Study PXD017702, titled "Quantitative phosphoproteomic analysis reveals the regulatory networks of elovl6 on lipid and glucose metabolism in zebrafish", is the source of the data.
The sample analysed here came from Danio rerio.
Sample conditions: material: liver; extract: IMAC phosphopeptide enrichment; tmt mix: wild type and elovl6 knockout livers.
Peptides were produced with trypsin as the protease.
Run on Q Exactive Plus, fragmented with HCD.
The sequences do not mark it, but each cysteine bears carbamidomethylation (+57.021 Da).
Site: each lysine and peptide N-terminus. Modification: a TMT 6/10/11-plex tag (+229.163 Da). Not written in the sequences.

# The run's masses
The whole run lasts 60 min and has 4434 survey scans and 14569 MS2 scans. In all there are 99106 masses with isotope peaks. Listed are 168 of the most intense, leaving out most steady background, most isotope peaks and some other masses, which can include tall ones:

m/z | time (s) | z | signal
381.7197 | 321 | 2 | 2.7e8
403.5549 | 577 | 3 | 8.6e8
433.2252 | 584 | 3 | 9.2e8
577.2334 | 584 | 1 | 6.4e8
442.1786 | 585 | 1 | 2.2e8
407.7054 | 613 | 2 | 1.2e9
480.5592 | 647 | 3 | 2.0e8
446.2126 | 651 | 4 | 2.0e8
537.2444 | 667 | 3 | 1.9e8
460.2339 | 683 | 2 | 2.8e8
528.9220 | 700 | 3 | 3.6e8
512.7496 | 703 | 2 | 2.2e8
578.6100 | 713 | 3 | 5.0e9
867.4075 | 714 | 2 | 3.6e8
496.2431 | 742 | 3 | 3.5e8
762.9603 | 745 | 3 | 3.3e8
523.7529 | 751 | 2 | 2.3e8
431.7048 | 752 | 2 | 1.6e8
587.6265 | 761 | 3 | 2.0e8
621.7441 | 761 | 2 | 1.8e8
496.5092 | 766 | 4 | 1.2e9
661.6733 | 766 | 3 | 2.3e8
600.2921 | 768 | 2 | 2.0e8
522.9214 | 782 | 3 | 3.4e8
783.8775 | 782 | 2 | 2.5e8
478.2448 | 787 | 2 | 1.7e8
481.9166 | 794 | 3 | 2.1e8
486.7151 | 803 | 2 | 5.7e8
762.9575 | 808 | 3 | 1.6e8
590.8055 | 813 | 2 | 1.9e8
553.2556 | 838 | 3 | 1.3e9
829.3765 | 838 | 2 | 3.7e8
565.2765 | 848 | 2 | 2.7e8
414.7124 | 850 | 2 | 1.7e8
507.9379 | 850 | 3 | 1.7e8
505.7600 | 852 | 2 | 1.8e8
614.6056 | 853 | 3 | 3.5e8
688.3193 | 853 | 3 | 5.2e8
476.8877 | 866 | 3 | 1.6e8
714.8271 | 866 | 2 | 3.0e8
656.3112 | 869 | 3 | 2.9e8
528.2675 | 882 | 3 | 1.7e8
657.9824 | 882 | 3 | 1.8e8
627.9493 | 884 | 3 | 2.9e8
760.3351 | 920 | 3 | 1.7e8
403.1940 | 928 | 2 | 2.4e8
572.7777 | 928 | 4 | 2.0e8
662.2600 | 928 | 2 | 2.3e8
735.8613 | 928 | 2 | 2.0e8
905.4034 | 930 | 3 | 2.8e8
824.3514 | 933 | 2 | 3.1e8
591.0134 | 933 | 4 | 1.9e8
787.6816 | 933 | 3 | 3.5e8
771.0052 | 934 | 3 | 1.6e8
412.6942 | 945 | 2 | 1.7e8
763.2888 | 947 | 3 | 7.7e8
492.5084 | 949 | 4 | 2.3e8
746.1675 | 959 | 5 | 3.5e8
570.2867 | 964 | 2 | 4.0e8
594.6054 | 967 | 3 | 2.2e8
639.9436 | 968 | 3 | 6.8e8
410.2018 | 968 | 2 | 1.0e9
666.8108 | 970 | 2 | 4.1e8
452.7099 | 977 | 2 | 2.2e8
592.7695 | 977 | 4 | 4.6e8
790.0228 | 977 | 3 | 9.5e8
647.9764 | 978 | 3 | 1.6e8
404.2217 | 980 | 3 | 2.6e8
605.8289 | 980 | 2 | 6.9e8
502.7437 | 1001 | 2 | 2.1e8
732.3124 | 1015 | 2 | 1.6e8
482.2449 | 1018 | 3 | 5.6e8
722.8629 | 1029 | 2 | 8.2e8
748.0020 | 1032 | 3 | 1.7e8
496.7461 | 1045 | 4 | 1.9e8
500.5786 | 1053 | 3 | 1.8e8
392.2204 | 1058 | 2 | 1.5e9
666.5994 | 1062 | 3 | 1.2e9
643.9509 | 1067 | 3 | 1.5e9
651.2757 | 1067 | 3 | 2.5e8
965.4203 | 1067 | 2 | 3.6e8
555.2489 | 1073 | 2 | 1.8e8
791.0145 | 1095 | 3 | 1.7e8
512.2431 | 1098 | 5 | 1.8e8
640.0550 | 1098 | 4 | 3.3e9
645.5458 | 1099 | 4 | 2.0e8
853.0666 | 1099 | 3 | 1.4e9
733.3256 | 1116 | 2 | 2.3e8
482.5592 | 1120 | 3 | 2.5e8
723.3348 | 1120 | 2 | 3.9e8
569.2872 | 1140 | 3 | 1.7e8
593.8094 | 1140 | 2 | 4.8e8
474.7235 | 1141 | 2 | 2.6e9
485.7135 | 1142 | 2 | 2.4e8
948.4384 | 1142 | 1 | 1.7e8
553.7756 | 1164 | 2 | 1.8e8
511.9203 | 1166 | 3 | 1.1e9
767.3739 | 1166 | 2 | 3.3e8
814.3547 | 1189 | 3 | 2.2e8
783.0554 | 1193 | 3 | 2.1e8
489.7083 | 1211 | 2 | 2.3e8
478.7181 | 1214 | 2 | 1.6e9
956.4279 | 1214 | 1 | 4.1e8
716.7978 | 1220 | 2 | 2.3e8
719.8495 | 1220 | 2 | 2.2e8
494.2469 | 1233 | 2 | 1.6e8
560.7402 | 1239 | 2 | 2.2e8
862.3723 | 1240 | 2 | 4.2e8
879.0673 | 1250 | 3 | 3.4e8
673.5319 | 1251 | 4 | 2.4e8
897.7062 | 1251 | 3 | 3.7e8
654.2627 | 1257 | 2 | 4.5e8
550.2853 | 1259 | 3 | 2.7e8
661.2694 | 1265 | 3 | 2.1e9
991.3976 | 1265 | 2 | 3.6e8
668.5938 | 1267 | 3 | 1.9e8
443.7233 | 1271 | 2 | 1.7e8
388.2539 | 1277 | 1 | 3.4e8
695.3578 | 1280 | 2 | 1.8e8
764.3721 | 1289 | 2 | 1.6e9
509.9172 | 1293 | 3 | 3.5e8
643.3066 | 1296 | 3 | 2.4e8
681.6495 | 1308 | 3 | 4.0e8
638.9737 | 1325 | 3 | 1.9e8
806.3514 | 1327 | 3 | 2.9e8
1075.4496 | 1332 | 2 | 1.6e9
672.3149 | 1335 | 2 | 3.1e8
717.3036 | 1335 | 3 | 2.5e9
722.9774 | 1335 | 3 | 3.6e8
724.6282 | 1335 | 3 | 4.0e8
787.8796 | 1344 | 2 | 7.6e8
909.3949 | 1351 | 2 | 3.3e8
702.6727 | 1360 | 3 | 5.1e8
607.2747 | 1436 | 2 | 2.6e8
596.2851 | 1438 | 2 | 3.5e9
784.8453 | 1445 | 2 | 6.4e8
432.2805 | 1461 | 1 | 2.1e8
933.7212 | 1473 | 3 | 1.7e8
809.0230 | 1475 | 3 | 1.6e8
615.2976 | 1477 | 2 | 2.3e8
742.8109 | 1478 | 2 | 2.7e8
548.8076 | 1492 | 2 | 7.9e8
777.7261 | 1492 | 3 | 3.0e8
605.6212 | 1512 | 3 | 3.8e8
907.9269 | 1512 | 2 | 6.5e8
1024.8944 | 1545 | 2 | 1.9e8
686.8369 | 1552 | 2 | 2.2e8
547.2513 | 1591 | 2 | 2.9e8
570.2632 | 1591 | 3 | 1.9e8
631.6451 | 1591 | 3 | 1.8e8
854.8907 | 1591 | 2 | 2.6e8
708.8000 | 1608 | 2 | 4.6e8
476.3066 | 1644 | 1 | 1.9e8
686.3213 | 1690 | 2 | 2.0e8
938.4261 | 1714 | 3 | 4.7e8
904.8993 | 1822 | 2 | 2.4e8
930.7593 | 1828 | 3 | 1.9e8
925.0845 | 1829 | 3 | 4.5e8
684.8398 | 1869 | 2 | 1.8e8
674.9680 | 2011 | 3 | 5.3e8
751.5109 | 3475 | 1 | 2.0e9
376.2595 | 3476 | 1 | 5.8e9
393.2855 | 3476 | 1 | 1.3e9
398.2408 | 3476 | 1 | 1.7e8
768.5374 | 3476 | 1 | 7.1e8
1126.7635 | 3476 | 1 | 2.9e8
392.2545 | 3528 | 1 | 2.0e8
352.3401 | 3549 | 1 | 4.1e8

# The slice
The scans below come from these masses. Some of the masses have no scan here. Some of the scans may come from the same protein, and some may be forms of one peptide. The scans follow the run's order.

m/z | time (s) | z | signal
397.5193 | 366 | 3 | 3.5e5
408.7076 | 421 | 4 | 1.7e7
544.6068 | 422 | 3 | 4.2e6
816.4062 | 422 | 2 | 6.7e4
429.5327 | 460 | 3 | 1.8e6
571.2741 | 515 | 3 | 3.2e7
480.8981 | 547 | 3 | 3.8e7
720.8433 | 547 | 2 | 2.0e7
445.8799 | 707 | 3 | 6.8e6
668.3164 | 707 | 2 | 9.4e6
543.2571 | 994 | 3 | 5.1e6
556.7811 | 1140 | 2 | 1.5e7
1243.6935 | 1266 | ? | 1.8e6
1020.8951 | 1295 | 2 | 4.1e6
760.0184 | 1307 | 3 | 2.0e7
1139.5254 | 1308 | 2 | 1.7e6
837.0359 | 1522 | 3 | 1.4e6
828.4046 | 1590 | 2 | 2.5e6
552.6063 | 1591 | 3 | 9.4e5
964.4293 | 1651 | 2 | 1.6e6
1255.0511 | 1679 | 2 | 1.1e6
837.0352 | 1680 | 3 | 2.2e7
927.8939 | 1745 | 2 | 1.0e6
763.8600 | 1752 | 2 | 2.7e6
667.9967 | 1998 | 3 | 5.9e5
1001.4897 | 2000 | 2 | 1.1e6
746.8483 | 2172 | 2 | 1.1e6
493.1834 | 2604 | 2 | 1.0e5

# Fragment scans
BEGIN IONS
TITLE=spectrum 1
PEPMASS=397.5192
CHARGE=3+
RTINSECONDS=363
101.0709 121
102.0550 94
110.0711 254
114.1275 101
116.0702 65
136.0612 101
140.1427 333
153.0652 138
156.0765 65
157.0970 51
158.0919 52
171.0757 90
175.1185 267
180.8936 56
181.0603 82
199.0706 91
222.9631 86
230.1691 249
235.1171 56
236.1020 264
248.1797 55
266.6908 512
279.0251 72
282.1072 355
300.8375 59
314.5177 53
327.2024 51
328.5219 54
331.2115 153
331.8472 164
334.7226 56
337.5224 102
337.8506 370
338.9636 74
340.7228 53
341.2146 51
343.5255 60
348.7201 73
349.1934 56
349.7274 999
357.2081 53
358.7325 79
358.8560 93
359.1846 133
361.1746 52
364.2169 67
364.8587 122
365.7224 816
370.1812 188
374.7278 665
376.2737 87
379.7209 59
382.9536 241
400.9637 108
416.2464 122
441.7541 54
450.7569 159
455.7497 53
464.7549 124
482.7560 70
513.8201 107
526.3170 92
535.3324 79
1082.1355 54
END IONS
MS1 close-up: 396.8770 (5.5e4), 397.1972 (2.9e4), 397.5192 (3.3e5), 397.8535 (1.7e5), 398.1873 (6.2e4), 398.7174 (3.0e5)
Assignments: -
Candidate peptides: unassigned

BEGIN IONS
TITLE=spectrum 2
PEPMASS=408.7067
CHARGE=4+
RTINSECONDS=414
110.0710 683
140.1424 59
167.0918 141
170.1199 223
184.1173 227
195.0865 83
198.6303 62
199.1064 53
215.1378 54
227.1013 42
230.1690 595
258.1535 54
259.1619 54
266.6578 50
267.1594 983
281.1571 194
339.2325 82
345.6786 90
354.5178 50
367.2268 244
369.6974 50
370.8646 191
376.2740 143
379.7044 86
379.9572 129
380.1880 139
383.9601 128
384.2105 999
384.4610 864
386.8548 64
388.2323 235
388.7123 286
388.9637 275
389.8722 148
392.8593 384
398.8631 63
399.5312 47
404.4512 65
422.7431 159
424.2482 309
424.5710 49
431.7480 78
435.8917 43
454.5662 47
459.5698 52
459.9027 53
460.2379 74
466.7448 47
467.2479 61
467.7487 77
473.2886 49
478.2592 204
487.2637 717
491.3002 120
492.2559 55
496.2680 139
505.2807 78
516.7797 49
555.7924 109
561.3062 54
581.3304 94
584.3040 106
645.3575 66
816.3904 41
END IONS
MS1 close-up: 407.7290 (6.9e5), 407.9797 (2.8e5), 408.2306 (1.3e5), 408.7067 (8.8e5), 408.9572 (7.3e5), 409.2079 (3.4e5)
Assignments: [(110.0710, "imm(H)"), (167.0918, "internal GH-CO"), (184.1173, "b_1 2+"), (195.0865, "internal GH"), (230.1690, "tag ion"), (281.1571, "b_3 2+"), (339.2325, "a_1"), (345.6786, "b_4 2+"), (367.2268, "b_1"), (376.2740, "y_1"), (380.1880, "b_5-H3PO4 2+"), (384.2105, "precursor-H3PO4 4+"), (384.4610, "precursor-H3PO4 4+ iso1"), (388.2323, "y_4 2+"), (404.4512, "precursor-NH3 4+"), (422.7431, "y_5-H3PO4 2+"), (424.2482, "b_2"), (473.2886, "y_2-H2O"), (487.2637, "y_6-H3PO4 2+"), (491.3002, "y_2"), (555.7924, "y_7-H3PO4 2+"), (561.3062, "b_3"), (584.3040, "y_8-H3PO4 2+")]
Candidate peptides:
1. HGHES[Phospho]QRDK, 99%
From: LLGL scribble cell polarity complex component 2 (llgl2, Q7SZE3)

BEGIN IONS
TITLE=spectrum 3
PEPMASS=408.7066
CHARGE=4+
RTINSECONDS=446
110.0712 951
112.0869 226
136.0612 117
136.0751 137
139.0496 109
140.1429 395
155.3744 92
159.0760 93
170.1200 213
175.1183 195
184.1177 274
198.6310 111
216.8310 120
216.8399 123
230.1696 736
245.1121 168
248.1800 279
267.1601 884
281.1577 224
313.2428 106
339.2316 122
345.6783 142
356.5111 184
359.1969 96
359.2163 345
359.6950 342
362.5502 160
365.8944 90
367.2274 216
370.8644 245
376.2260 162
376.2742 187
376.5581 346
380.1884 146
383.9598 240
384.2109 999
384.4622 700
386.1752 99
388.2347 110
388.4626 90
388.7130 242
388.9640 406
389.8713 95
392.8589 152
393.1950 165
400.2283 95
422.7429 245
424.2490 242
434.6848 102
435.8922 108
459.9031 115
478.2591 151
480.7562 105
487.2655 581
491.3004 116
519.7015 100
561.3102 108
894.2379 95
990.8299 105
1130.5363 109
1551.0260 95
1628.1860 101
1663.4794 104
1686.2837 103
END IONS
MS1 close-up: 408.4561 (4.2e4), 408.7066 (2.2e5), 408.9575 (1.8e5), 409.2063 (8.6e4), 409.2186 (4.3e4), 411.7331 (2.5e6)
Same precursor as scan 2. Shared peaks include that scan's b_1 2+, b_2, b_3, b_3 2+, b_4 2+, y_1, y_2 and y_4 2+.
Assignments: [(110.0712, "imm(H)"), (112.0869, "imm(R-NH3)"), (184.1177, "b_1 2+"), (230.1696, "tag ion"), (281.1577, "b_3 2+"), (339.2316, "a_1"), (345.6783, "b_4 2+"), (367.2274, "b_1"), (376.2742, "y_1"), (380.1884, "b_5-H3PO4 2+"), (384.2109, "precursor-H3PO4 4+"), (384.4622, "precursor-H3PO4 4+ iso1"), (388.2347, "y_4 2+"), (422.7429, "y_5-H3PO4 2+"), (424.2490, "b_2"), (487.2655, "y_6-H3PO4 2+"), (491.3004, "y_2"), (561.3102, "b_3")]
Candidate peptides:
1. HGHES[Phospho]QRDK, 99%
From: LLGL scribble cell polarity complex component 2 (llgl2, Q7SZE3)

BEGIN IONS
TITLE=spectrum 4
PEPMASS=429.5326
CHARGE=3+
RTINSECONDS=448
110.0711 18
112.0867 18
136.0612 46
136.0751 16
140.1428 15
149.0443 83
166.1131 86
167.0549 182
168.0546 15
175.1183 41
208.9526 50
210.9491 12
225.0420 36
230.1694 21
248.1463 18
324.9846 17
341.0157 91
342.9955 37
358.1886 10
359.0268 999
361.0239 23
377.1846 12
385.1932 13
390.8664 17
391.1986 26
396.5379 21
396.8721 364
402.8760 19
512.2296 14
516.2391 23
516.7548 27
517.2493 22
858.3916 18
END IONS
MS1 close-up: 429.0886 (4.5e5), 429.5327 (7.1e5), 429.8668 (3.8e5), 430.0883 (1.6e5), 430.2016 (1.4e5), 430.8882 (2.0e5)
Assignments: [(110.0711, "imm(H)"), (112.0867, "imm(R-NH3)"), (136.0751, "imm(Y)"), (166.1131, "y_2 2+"), (175.1183, "y_1"), (230.1694, "tag ion"), (377.1846, "y_6 2+"), (396.8721, "precursor-H3PO4 3+"), (858.3916, "b_6-H3PO4")]
Candidate peptides:
1. HS[Phospho]SGYDRR, 40%
2. HSS[Phospho]GYDRR, 5%
3. other, 55%
The doubt is over which residue is modified.
From: Myc target protein 1 homolog (myct1, Q5SNQ9), if the peptide is right

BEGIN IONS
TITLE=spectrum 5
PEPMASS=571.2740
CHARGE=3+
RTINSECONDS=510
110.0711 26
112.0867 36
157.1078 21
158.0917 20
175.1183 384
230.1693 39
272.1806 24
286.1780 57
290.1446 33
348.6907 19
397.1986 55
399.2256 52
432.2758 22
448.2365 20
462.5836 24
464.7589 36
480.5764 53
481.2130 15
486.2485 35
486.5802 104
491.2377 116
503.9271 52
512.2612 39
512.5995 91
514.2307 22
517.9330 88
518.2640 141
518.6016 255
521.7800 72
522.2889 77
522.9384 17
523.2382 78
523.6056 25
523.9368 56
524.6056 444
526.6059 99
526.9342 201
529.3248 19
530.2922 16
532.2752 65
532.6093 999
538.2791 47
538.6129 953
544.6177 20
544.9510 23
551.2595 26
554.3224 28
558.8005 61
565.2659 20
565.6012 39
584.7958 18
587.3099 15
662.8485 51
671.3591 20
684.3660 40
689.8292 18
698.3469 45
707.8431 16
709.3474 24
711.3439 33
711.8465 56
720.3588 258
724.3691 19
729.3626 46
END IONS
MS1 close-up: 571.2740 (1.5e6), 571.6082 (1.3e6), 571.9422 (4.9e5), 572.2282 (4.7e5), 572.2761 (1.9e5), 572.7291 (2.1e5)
Assignments: [(112.0867, "imm(R-NH3)"), (157.1078, "y_1-H2O"), (158.0917, "y_1-NH3"), (175.1183, "y_1"), (230.1693, "tag ion"), (286.1780, "b_3 2+"), (290.1446, "y_2"), (399.2256, "b_5 2+"), (538.6129, "precursor-H3PO4 3+"), (554.3224, "b_3-NH3"), (565.2659, "precursor-H2O 3+"), (565.6012, "precursor-NH3 3+"), (584.7958, "b_10-H3PO4 2+"), (662.8485, "b_11-H3PO4 2+"), (720.3588, "b_12-H3PO4 2+")]
Candidate peptides:
1. ANRPEGGS[Phospho]TSRDR, 35%
2. ANRPEGGSTS[Phospho]RDR, 35%
3. ANRPEGGST[Phospho]SRDR, 15%
The doubt is over which residue is modified.
From: Fragile X mental retardation syndrome-related protein 2 (fxr2, Q6NY99)

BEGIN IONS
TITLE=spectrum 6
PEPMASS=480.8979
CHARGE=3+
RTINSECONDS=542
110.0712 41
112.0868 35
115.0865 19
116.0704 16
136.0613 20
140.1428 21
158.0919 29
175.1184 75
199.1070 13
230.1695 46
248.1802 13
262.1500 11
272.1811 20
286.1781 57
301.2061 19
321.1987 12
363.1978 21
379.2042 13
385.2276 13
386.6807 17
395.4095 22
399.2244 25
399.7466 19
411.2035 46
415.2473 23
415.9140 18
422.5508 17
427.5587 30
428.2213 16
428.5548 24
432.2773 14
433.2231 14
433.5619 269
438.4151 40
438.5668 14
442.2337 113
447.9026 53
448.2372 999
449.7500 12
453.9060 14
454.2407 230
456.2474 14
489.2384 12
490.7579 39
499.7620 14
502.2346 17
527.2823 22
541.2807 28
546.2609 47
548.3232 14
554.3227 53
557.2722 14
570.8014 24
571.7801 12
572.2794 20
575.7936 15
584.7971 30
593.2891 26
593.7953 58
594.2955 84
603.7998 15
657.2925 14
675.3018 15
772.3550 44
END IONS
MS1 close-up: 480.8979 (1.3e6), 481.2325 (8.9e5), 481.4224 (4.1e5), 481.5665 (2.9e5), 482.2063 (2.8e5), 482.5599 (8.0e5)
Assignments: [(112.0868, "imm(R-NH3)"), (158.0919, "y_1-NH3"), (175.1184, "y_1"), (230.1695, "tag ion"), (262.1500, "y_2"), (286.1781, "b_3 2+"), (301.2061, "b_1"), (363.1978, "y_3"), (386.6807, "y_8-H3PO4 2+"), (399.2244, "b_5 2+"), (415.2473, "b_2"), (448.2372, "precursor-H3PO4 3+"), (456.2474, "b_7 2+"), (489.2384, "y_5-H3PO4"), (490.7579, "b_8-H3PO4 2+"), (541.2807, "b_9-H3PO4 2+"), (546.2609, "y_6-H3PO4"), (554.3227, "b_3-NH3"), (584.7971, "b_10-H3PO4 2+"), (675.3018, "y_7-H3PO4"), (772.3550, "y_8-H3PO4")]
Candidate peptides:
1. ANRPEGGS[Phospho]TSR, 95%
From: Fragile X mental retardation syndrome-related protein 2 (fxr2, Q6NY99)

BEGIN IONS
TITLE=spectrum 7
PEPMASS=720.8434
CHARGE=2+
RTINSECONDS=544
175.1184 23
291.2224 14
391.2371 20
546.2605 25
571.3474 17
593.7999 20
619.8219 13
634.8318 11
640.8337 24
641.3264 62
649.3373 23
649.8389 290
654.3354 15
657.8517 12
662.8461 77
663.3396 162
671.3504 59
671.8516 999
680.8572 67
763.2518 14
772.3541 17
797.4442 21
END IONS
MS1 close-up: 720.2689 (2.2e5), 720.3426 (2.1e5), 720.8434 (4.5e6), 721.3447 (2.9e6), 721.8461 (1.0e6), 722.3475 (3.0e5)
Assignments: [(175.1184, "y_1"), (546.2605, "y_6-H3PO4"), (571.3474, "b_3"), (671.8516, "precursor-H3PO4 2+"), (772.3541, "y_8-H3PO4"), (797.4442, "b_5")]
Candidate peptides:
1. ANRPEGGS[Phospho]TSR, 40%
2. ANRPEGGSTS[Phospho]R, 30%
3. ANRPEGGST[Phospho]SR, 15%
The doubt is over which residue is modified.
From: Fragile X mental retardation syndrome-related protein 2 (fxr2, Q6NY99)

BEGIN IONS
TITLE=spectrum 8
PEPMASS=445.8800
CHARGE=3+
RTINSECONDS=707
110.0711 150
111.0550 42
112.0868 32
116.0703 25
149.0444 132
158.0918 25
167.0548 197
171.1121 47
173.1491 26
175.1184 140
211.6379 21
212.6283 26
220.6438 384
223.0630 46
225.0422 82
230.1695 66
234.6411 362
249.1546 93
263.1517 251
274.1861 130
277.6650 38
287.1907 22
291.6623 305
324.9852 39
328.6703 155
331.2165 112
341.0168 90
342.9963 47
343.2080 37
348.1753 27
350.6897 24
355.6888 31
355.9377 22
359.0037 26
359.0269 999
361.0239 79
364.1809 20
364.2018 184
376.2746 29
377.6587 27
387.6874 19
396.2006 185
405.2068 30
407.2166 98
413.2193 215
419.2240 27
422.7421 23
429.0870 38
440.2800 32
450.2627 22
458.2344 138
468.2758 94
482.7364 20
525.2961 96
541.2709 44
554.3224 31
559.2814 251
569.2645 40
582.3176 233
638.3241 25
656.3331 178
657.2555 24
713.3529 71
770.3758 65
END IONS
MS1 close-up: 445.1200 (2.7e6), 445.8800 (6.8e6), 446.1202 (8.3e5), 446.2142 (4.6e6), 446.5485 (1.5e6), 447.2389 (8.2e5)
Assignments: [(110.0711, "imm(H)"), (112.0868, "imm(R-NH3)"), (158.0918, "y_1-NH3"), (175.1184, "y_1"), (230.1695, "tag ion"), (234.6411, "b_2 2+"), (263.1517, "b_3 2+"), (274.1861, "y_2"), (291.6623, "b_4 2+"), (328.6703, "y_6-H3PO4 2+"), (331.2165, "b_1"), (343.2080, "y_3-H3PO4"), (377.6587, "y_6 2+"), (413.2193, "precursor-H3PO4 3+"), (440.2800, "a_2"), (450.2627, "b_2-H2O"), (458.2344, "y_4-H3PO4"), (468.2758, "b_2"), (482.7364, "b_8-H3PO4 2+"), (525.2961, "b_3"), (554.3224, "a_4"), (559.2814, "y_5-H3PO4"), (582.3176, "b_4"), (656.3331, "y_6-H3PO4"), (657.2555, "y_5"), (713.3529, "y_7-H3PO4"), (770.3758, "y_8-H3PO4")]
Candidate peptides:
1. THGGPTDS[Phospho]VR, 99%
From: Superoxide dismutase [Cu-Zn] (sod1, O73872)

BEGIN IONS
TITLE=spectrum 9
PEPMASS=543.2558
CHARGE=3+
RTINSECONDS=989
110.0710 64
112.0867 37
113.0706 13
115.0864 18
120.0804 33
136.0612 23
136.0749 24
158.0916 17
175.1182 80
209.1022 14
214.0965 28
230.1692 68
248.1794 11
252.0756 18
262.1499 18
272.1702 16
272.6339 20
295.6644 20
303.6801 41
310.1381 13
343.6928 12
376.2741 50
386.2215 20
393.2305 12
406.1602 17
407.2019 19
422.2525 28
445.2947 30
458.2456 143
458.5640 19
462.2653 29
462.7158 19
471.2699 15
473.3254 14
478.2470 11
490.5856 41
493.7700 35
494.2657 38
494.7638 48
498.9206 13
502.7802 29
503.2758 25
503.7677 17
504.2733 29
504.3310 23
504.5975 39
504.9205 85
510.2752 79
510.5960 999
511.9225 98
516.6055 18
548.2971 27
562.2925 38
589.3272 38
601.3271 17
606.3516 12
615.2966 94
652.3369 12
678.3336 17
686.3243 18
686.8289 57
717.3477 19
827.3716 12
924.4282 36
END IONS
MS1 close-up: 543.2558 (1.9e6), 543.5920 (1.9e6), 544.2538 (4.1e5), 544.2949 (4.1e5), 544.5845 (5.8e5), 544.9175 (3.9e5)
Assignments: [(110.0710, "imm(H)"), (112.0867, "imm(R-NH3)"), (136.0749, "imm(Y)"), (158.0916, "y_1-NH3"), (175.1182, "y_1"), (209.1022, "internal AH"), (230.1692, "tag ion"), (272.6339, "y_4-H3PO4 2+"), (303.6801, "b_3 2+"), (310.1381, "internal PPD"), (343.6928, "b_4-NH3 2+"), (393.2305, "b_1"), (407.2019, "y_3-H3PO4"), (458.2456, "b_6 2+"), (462.7158, "y_8-H3PO4 2+"), (510.5960, "precursor-H3PO4 3+"), (562.2925, "b_8 2+"), (589.3272, "b_3-NH3"), (606.3516, "b_3"), (615.2966, "y_5-H3PO4"), (678.3336, "b_10-H3PO4 2+"), (827.3716, "y_7-H3PO4"), (924.4282, "y_8-H3PO4")]
Candidate peptides:
1. YGRPPDAHYS[Phospho]R, 99%
From: Serine and arginine rich splicing factor 2a isoform X1 (srsf2a, A0AC58GV90)

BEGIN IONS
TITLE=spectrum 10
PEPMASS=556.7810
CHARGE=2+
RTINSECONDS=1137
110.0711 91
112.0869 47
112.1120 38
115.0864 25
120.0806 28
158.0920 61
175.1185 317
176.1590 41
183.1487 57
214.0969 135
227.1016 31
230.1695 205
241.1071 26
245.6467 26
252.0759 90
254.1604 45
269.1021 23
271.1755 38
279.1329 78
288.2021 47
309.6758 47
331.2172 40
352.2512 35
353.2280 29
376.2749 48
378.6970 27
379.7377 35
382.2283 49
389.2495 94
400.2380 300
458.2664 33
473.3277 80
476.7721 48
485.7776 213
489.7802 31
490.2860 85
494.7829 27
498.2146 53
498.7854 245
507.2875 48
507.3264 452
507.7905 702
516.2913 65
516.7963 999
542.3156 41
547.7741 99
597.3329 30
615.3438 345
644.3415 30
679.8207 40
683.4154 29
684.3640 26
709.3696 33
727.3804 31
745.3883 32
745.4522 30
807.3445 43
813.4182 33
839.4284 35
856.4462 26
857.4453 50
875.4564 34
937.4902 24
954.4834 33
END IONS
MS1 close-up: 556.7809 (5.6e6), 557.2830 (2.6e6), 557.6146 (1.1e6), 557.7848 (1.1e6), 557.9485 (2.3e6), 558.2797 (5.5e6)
Assignments: [(112.0869, "imm(R-NH3)"), (158.0920, "y_1-NH3"), (175.1185, "y_1"), (230.1695, "tag ion"), (271.1755, "y_2-NH3"), (288.2021, "y_2"), (331.2172, "b_1"), (389.2495, "y_3"), (400.2380, "b_2-H3PO4"), (498.2146, "b_2"), (507.7905, "precursor-H3PO4 2+"), (547.7741, "precursor-H2O 2+"), (597.3329, "y_5-H2O"), (615.3438, "y_5"), (684.3640, "y_6-H3PO4"), (727.3804, "b_5-H3PO4"), (807.3445, "b_5-H2O")]
Candidate peptides:
1. TS[Phospho]PETLR, 98%
From: Serine and arginine rich splicing factor 2a isoform X1 (srsf2a, A0AC58GV90)

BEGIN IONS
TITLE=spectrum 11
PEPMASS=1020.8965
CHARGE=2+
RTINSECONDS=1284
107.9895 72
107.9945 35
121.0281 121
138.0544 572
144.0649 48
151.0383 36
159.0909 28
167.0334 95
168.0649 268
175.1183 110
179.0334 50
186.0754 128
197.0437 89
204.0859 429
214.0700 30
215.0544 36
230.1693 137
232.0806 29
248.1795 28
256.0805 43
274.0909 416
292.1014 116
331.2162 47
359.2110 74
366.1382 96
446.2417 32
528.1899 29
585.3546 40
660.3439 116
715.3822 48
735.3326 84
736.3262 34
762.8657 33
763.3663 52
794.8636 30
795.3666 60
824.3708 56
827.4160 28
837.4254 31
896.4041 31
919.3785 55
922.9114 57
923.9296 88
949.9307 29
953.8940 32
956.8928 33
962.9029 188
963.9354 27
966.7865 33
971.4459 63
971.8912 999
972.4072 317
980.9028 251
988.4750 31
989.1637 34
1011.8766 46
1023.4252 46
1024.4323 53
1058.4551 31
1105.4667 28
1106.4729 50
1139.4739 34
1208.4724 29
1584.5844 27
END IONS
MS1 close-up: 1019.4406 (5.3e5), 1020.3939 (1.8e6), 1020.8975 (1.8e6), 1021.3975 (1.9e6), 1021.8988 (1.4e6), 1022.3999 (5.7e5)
Assignments: [(159.0909, "imm(W)"), (175.1183, "y_1"), (230.1693, "tag ion"), (331.2162, "a_1"), (359.2110, "b_1"), (446.2417, "b_2"), (735.3326, "b_5"), (919.3785, "b_7-H3PO4"), (1011.8766, "precursor-NH3 2+"), (1023.4252, "y_9"), (1024.4323, "y_9 iso1")]
Candidate peptides:
1. ESSSDS[Phospho]DEGCATWGSR picked at isotope +1, 70%
2. other, 30%
From: Protein cordon-bleu (cobl, E7F568), if the peptide is right

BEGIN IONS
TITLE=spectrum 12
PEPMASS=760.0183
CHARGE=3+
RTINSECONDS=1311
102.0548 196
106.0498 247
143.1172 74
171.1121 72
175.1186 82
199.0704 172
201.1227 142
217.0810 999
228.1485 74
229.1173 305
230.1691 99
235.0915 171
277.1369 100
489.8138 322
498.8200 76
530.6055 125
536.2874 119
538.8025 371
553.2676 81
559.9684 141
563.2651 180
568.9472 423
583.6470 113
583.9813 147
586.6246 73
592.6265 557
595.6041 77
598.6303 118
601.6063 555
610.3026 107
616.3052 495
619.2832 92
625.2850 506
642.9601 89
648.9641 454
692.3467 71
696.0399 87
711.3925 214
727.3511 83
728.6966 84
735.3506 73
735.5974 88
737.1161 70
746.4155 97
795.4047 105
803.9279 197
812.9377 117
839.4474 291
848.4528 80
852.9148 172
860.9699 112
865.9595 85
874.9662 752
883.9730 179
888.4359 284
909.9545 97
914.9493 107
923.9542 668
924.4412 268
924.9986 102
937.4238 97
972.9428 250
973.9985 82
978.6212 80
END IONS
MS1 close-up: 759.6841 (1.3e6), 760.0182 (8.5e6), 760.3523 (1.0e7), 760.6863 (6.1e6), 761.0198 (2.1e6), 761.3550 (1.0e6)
Assignments: [(102.0548, "imm(E)"), (106.0498, "y_1"), (217.0810, "y_2-H2O"), (228.1485, "b_2-H3PO4 2+"), (230.1691, "tag ion"), (235.0915, "y_2"), (277.1369, "b_2 2+"), (538.8025, "b_5-H3PO4 2+"), (553.2676, "b_2"), (727.3511, "precursor-H3PO4 3+"), (795.4047, "b_10-H3PO4 2+"), (852.9148, "b_11-H3PO4 2+"), (888.4359, "b_12-H3PO4 2+"), (923.9542, "b_13-H3PO4 2+"), (937.4238, "b_12 2+"), (972.9428, "b_13 2+")]
Candidate peptides:
1. S[Phospho]RPKS[Phospho]PEATDDAAVES, 95%
From: Serine and arginine rich splicing factor 2a isoform X1 (srsf2a, A0AC58GV90)

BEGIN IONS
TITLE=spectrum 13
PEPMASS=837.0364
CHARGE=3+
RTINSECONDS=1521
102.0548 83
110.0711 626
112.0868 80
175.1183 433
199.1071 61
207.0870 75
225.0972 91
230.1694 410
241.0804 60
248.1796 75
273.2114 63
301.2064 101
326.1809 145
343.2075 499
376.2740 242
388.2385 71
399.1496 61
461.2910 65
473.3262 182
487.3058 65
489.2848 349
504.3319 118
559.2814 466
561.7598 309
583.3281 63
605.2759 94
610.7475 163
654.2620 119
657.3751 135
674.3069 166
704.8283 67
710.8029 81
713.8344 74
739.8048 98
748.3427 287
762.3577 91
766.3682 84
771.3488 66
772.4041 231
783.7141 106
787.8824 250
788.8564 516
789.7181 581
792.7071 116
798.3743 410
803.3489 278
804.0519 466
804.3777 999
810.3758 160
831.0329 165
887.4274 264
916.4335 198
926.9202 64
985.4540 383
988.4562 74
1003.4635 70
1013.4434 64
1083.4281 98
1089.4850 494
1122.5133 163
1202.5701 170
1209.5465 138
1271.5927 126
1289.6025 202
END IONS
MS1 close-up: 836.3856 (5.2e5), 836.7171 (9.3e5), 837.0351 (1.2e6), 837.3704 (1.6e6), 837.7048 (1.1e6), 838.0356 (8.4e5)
Assignments: [(102.0548, "imm(E)"), (110.0711, "imm(H)"), (112.0868, "imm(R-NH3)"), (175.1183, "y_1"), (199.1071, "internal TP"), (207.0870, "internal SH-H2O"), (225.0972, "internal SH"), (230.1694, "tag ion"), (273.2114, "a_1"), (301.2064, "b_1"), (326.1809, "y_3-NH3"), (343.2075, "y_3"), (388.2385, "b_2"), (399.1496, "internal PADD"), (461.2910, "a_3"), (489.2848, "b_3"), (559.2814, "y_5"), (561.7598, "y_10-H3PO4 2+"), (605.2759, "y_11-H3PO4 2+"), (610.7475, "y_10 2+"), (654.2620, "y_11 2+"), (657.3751, "b_5"), (674.3069, "y_6"), (704.8283, "b_12-H2O 2+"), (710.8029, "y_12 2+"), (713.8344, "b_12 2+"), (748.3427, "b_13-H3PO4 2+"), (772.4041, "b_6"), (803.3489, "y_7"), (804.3777, "precursor-H3PO4 3+"), (831.0329, "precursor-H2O 3+"), (887.4274, "b_7"), (916.4335, "y_8"), (926.9202, "b_16-H3PO4 2+"), (985.4540, "y_9-H3PO4"), (1083.4281, "y_9"), (1089.4850, "b_9"), (1122.5133, "y_10-H3PO4"), (1202.5701, "b_10"), (1209.5465, "y_11-H3PO4"), (1271.5927, "b_11-H2O"), (1289.6025, "b_11")]
Candidate peptides:
1. ASTPADDSDLSHS[Phospho]IEDSEPAR, 99%
From: Protein cordon-bleu (cobl, E7F568)

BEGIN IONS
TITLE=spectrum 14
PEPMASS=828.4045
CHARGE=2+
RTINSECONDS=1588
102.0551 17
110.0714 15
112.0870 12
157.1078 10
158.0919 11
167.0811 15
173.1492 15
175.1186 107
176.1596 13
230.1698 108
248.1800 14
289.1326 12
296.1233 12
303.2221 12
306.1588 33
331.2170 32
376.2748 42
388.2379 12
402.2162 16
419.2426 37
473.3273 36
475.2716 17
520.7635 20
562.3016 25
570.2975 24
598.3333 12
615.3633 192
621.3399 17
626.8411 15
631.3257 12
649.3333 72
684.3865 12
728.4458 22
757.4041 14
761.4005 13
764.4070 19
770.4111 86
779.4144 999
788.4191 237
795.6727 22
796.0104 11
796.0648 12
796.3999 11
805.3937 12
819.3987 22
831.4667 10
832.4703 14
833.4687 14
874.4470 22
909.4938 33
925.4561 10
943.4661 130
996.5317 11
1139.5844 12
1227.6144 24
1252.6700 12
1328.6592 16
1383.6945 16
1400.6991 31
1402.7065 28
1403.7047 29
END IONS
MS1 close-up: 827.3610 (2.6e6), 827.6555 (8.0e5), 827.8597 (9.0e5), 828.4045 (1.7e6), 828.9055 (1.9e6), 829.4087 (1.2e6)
Assignments: [(112.0870, "imm(R-NH3)"), (157.1078, "y_1-H2O"), (158.0919, "y_1-NH3"), (175.1186, "y_1"), (230.1698, "tag ion"), (289.1326, "y_2-NH3"), (303.2221, "a_1"), (306.1588, "y_2"), (331.2170, "b_1"), (388.2379, "b_2"), (402.2162, "y_3-NH3"), (419.2426, "y_3"), (475.2716, "b_3"), (562.3016, "b_4"), (598.3333, "y_5-NH3"), (615.3633, "y_5"), (621.3399, "a_5"), (631.3257, "b_5-H2O"), (649.3333, "b_5"), (684.3865, "y_6-H3PO4"), (779.4144, "precursor-H3PO4 2+"), (819.3987, "precursor-H2O 2+"), (874.4470, "b_7"), (909.4938, "y_8-H3PO4"), (943.4661, "b_8-H3PO4"), (996.5317, "y_9-H3PO4"), (1139.5844, "b_10-H3PO4"), (1227.6144, "y_12-H3PO4"), (1252.6700, "b_11-H3PO4")]
Candidate peptides:
1. TGSSSPQS[Phospho]PVLMR, 99%
From: Actin filament-associated protein 1 (afap1, A0A8M9PMC5)

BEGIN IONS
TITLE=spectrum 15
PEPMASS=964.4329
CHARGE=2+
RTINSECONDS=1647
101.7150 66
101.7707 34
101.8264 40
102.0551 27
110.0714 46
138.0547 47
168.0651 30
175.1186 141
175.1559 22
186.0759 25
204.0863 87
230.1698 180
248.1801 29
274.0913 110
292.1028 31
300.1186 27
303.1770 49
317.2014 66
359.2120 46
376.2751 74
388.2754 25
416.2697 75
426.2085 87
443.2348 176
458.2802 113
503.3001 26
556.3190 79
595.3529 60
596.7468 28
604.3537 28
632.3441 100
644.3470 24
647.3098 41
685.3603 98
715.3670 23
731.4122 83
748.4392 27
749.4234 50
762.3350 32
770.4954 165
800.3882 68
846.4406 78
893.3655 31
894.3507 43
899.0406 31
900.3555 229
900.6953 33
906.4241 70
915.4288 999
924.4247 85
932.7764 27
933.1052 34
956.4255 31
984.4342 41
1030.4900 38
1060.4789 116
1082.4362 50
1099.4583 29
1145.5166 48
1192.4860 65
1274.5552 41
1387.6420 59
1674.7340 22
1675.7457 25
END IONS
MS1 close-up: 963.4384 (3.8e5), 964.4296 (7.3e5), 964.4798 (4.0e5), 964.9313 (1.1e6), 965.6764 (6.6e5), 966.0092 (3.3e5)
Assignments: [(102.0551, "imm(E)"), (175.1186, "y_1"), (230.1698, "tag ion"), (317.2014, "b_1"), (388.2754, "a_2"), (416.2697, "b_2"), (426.2085, "y_4-NH3"), (443.2348, "y_4"), (503.3001, "b_3"), (556.3190, "y_5"), (604.3537, "a_4"), (632.3441, "b_4"), (685.3603, "y_6"), (731.4122, "b_5"), (800.3882, "y_7"), (846.4406, "b_6"), (984.4342, "y_9-H3PO4"), (1030.4900, "b_8-H3PO4"), (1099.4583, "y_10-H3PO4"), (1145.5166, "b_9-H3PO4"), (1274.5552, "b_10-H3PO4"), (1387.6420, "b_11-H3PO4")]
Candidate peptides:
1. SVSEVN[Deamidated]S[Phospho]DDEIPGNR, 90%
From: TATA element modulatory factor (tmf1, F1REB9)

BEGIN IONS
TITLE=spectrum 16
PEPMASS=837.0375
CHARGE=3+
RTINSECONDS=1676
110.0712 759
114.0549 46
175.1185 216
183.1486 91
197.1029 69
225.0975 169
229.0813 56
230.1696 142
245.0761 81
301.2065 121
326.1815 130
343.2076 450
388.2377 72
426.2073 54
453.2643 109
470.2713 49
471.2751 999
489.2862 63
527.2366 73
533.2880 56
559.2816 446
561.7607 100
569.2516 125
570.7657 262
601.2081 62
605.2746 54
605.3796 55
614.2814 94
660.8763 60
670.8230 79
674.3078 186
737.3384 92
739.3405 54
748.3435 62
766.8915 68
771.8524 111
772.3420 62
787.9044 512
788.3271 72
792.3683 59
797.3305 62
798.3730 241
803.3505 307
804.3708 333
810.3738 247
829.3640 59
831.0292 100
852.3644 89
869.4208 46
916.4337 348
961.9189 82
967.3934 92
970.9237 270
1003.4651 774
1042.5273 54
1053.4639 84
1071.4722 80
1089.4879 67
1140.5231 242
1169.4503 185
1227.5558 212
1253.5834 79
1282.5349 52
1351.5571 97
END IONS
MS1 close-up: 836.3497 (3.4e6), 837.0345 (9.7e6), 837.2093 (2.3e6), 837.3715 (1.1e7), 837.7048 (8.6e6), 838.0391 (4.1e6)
The same precursor as scan 13, but 3 min later. A modification may sit on another residue here, which would move the fragments between the two sites. Shared peaks include that scan's b_1, b_2, y_1, y_3, y_5, y_6, y_7 and y_8.
Assignments: [(110.0712, "imm(H)"), (175.1185, "y_1"), (197.1029, "internal SH-CO"), (225.0975, "internal SH"), (230.1696, "tag ion"), (245.0761, "internal ED"), (301.2065, "b_1"), (326.1815, "y_3-NH3"), (343.2076, "y_3"), (388.2377, "b_2"), (471.2751, "b_3-H3PO4"), (559.2816, "y_5"), (561.7607, "y_10-H2O 2+"), (569.2516, "b_3"), (570.7657, "y_10 2+"), (601.2081, "internal PADDSD"), (605.2746, "y_11-H2O 2+"), (614.2814, "y_11 2+"), (670.8230, "y_12 2+"), (674.3078, "y_6"), (737.3384, "b_5"), (748.3435, "b_13-H3PO4 2+"), (771.8524, "y_14 2+"), (788.3271, "b_13-H2O 2+"), (797.3305, "b_13 2+"), (803.3505, "y_7"), (804.3708, "precursor-H3PO4 3+"), (829.3640, "y_15 2+"), (831.0292, "precursor-H2O 3+"), (852.3644, "b_6"), (869.4208, "b_7-H3PO4"), (916.4337, "y_8"), (961.9189, "y_18-H2O 2+"), (967.3934, "b_7"), (970.9237, "y_18 2+"), (1003.4651, "y_9"), (1071.4722, "b_9-H3PO4"), (1140.5231, "y_10"), (1169.4503, "b_9"), (1227.5558, "y_11"), (1282.5349, "b_10"), (1351.5571, "b_11-H2O")]
Candidate peptides:
1. AST[Phospho]PADDSDLSHSIEDSEPAR, 98%
From: Protein cordon-bleu (cobl, E7F568)

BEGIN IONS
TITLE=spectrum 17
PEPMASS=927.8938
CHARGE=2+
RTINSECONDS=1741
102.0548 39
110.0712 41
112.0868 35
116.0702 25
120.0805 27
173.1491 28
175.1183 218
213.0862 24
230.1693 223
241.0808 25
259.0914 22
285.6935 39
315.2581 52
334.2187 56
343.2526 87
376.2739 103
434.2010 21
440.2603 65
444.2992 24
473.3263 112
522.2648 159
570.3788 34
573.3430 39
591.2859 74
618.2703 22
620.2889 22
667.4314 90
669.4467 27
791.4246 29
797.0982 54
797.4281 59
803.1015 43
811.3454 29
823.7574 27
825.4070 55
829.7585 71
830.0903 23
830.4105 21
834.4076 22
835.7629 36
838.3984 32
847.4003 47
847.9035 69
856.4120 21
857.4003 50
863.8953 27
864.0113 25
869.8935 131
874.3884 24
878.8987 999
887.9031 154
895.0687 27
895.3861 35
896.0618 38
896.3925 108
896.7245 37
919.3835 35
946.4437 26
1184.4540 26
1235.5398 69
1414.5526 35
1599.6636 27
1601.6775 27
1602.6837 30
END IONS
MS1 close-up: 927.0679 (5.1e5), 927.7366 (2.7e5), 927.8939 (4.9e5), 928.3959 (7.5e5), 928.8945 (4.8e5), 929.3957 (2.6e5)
Assignments: [(102.0548, "imm(E)"), (112.0868, "imm(R-NH3)"), (120.0805, "imm(F)"), (175.1183, "y_1"), (230.1693, "tag ion"), (315.2581, "a_1"), (343.2526, "b_1"), (434.2010, "y_3-NH3"), (444.2992, "b_2"), (522.2648, "y_4"), (573.3430, "b_3"), (878.8987, "precursor-H3PO4 2+"), (919.3835, "precursor-NH3 2+"), (946.4437, "b_7-H3PO4"), (1184.4540, "y_11-H3PO4"), (1235.5398, "b_10-H3PO4"), (1414.5526, "y_13-H3PO4")]
Candidate peptides:
1. LTESCGS[Phospho]SSDAFER, 40%
2. LTES[Phospho]CGSSSDAFER, 40%
3. other, 20%
The doubt is over which residue is modified.
From: TATA element modulatory factor (tmf1, F1REB9)

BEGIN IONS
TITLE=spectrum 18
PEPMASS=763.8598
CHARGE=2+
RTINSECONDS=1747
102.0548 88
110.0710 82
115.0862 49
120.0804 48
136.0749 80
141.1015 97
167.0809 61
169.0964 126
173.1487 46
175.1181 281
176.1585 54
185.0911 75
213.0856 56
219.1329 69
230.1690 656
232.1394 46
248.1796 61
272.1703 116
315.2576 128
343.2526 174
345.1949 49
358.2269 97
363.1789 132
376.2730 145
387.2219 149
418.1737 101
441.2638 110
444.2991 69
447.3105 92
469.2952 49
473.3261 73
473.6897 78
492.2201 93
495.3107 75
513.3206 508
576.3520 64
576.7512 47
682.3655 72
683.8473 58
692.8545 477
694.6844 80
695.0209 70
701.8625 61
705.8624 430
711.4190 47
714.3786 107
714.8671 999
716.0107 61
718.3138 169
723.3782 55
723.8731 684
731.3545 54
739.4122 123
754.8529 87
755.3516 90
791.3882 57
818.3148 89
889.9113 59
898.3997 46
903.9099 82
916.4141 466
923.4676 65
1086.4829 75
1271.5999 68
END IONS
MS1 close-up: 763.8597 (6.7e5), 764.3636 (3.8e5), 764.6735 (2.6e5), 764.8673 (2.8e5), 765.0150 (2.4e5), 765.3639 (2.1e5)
Assignments: [(102.0548, "imm(E)"), (175.1181, "y_1"), (230.1690, "tag ion"), (232.1394, "y_2"), (315.2576, "a_1"), (343.2526, "b_1"), (363.1789, "y_3"), (444.2991, "b_2"), (492.2201, "y_4"), (513.3206, "b_3-H3PO4"), (711.4190, "b_5-H3PO4"), (714.8671, "precursor-H3PO4 2+"), (718.3138, "y_6"), (754.8529, "precursor-H2O 2+"), (755.3516, "precursor-H2O 2+ iso1"), (791.3882, "b_5-H2O"), (898.3997, "y_8-H2O"), (916.4141, "y_8"), (1086.4829, "y_10-H3PO4")]
Candidate peptides:
1. LTS[Phospho]PTPEEMGR, 99%
From: T-complex protein 1 subunit theta isoform X1 (cct8, A0ACD6B7F7)

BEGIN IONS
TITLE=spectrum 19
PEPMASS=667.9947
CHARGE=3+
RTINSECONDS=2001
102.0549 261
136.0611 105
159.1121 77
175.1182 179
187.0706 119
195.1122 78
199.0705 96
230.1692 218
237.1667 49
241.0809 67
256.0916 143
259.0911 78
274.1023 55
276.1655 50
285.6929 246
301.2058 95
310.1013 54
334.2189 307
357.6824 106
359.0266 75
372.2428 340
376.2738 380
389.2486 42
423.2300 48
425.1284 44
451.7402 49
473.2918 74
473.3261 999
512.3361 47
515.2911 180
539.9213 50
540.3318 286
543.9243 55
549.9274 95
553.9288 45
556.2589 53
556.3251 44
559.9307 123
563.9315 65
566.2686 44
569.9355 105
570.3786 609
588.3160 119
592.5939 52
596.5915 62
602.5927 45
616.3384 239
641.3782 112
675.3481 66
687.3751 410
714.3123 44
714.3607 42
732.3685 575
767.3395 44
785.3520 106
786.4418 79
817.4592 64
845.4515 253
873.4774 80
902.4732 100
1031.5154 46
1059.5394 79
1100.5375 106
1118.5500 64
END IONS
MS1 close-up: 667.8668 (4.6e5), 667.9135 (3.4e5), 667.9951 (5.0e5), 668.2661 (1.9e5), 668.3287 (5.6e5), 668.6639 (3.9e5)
Assignments: [(102.0549, "imm(E)"), (175.1182, "y_1"), (230.1692, "tag ion"), (256.0916, "internal GES-H2O"), (274.1023, "internal GES"), (276.1655, "y_2"), (389.2486, "y_3"), (473.2918, "b_3"), (515.2911, "y_5-H3PO4"), (588.3160, "b_4"), (616.3384, "y_6-H3PO4"), (675.3481, "b_5"), (687.3751, "y_7-H3PO4"), (714.3123, "y_6"), (714.3607, "b_6-H2O"), (732.3685, "b_6"), (767.3395, "y_7-H2O"), (785.3520, "y_7"), (786.4418, "y_8-H3PO4"), (817.4592, "a_7"), (845.4515, "b_7"), (873.4774, "y_9-H3PO4"), (902.4732, "b_8"), (1031.5154, "b_9"), (1059.5394, "y_11-H3PO4"), (1100.5375, "b_10-H2O"), (1118.5500, "b_10")]
Candidate peptides:
1. SGVDSGIGESVATGS[Phospho]LTR, 98%
From: STE20-related kinase adapter protein beta (stradb, A0AC58JT89)

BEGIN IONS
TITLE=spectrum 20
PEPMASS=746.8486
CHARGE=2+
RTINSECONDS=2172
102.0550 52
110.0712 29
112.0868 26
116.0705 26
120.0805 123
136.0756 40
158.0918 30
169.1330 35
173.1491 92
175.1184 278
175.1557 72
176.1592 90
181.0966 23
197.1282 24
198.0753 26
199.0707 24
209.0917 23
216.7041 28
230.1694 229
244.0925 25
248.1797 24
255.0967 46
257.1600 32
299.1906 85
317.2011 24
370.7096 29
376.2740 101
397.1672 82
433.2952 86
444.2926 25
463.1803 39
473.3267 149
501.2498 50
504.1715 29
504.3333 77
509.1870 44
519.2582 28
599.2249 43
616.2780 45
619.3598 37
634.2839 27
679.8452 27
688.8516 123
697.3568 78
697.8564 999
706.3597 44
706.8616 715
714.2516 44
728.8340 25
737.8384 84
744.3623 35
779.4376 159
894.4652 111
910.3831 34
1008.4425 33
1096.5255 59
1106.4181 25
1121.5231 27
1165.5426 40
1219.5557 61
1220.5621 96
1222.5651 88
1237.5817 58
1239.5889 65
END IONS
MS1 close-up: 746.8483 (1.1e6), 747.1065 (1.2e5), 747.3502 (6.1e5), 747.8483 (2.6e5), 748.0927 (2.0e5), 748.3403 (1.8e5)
Assignments: [(112.0868, "imm(R-NH3)"), (120.0805, "imm(F)"), (158.0918, "y_1-NH3"), (175.1184, "y_1"), (230.1694, "tag ion"), (257.1600, "y_2-NH3"), (397.1672, "b_1"), (444.2926, "y_4"), (501.2498, "b_3-H3PO4"), (599.2249, "b_3"), (616.2780, "b_4-H3PO4"), (697.8564, "precursor-H3PO4 2+"), (714.2516, "b_4"), (737.8384, "precursor-H2O 2+"), (779.4376, "y_7"), (894.4652, "y_8"), (1008.4425, "b_8-H3PO4"), (1096.5255, "y_10"), (1106.4181, "b_8"), (1121.5231, "b_9-H3PO4")]
Candidate peptides:
1. S[Phospho]SDDSFTGLVR, 98%
From: LLGL scribble cell polarity complex component 2 (llgl2, Q7SZE3)

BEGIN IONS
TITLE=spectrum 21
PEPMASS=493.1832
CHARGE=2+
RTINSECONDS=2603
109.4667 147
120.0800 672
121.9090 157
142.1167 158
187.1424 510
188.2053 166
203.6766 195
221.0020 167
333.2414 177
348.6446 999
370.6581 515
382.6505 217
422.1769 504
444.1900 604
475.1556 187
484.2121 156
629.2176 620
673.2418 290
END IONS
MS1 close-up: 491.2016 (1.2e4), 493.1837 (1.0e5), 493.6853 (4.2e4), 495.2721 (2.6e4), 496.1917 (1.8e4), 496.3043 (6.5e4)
Assignments: -
Candidate peptides: unknown

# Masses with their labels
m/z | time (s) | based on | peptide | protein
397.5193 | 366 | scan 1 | unassigned | -
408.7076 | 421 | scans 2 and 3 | HGHES[Phospho]QRDK | llgl2
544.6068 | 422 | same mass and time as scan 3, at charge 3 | HGHES[Phospho]QRDK | llgl2
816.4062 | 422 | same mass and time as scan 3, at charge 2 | HGHES[Phospho]QRDK | llgl2
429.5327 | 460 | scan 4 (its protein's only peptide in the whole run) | HS[Phospho]SGYDRR (only a guess) | myct1, if the peptide is right (rests on one peptide)
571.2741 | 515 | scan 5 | ANRPEGGS[Phospho]TSRDR (site uncertain) | fxr2
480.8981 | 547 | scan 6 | ANRPEGGS[Phospho]TSR | fxr2
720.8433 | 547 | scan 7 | ANRPEGGS[Phospho]TSR (site uncertain) | fxr2
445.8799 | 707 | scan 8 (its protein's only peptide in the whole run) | THGGPTDS[Phospho]VR | sod1 (rests on one peptide)
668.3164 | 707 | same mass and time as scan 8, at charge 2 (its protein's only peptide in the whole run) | THGGPTDS[Phospho]VR | sod1 (rests on one peptide)
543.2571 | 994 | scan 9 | YGRPPDAHYS[Phospho]R | srsf2a
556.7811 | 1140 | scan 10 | TS[Phospho]PETLR | srsf2a
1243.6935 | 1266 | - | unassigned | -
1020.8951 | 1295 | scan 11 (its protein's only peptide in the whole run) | ESSSDS[Phospho]DEGCATWGSR picked at isotope +1 (uncertain) | cobl, if the peptide is right (rests on one peptide)
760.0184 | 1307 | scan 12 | S[Phospho]RPKS[Phospho]PEATDDAAVES | srsf2a
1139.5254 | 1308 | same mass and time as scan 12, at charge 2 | S[Phospho]RPKS[Phospho]PEATDDAAVES | srsf2a
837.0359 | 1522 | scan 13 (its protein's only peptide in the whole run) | ASTPADDSDLSHS[Phospho]IEDSEPAR | cobl (rests on one peptide)
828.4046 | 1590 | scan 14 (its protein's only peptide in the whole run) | TGSSSPQS[Phospho]PVLMR | afap1 (rests on one peptide)
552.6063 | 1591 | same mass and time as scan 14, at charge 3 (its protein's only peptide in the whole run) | TGSSSPQS[Phospho]PVLMR | afap1 (rests on one peptide)
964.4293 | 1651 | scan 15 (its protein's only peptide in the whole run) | SVSEVN[Deamidated]S[Phospho]DDEIPGNR | tmf1 (rests on one peptide)
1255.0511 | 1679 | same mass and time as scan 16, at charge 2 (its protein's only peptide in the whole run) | AST[Phospho]PADDSDLSHSIEDSEPAR | cobl (rests on one peptide)
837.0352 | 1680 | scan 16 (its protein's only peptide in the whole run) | AST[Phospho]PADDSDLSHSIEDSEPAR | cobl (rests on one peptide)
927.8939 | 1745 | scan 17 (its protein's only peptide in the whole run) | LTESCGS[Phospho]SSDAFER (site uncertain) | tmf1 (rests on one peptide)
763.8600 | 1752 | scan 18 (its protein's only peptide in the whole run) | LTS[Phospho]PTPEEMGR | cct8 (rests on one peptide)
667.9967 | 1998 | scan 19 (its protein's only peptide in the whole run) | SGVDSGIGESVATGS[Phospho]LTR | stradb (rests on one peptide)
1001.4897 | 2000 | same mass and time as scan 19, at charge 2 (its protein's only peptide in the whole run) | SGVDSGIGESVATGS[Phospho]LTR | stradb (rests on one peptide)
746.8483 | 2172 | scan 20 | S[Phospho]SDDSFTGLVR | llgl2
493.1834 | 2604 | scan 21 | unassigned | -

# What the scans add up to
- Scans 2, 3 and 20: 2 peptides of LLGL scribble cell polarity complex component 2 (llgl2, Q7SZE3). These scans cover residues 7-15 and 701-711 of its 1020 residues.
- Scans 5, 6 and 7: 2 peptides of Fragile X mental retardation syndrome-related protein 2 (fxr2, Q6NY99). These scans cover residues 595-607 of its 676 residues.
- Scans 9, 10 and 12: 3 peptides of Serine and arginine rich splicing factor 2a isoform X1 (srsf2a, A0AC58GV90). These scans cover residues 25-31, 92-102 and 210-225 of its 225 residues.
- Scans 15 and 17: 2 peptides of TATA element modulatory factor (tmf1, F1REB9). These scans cover residues 339-352 and 365-379 of its 1135 residues.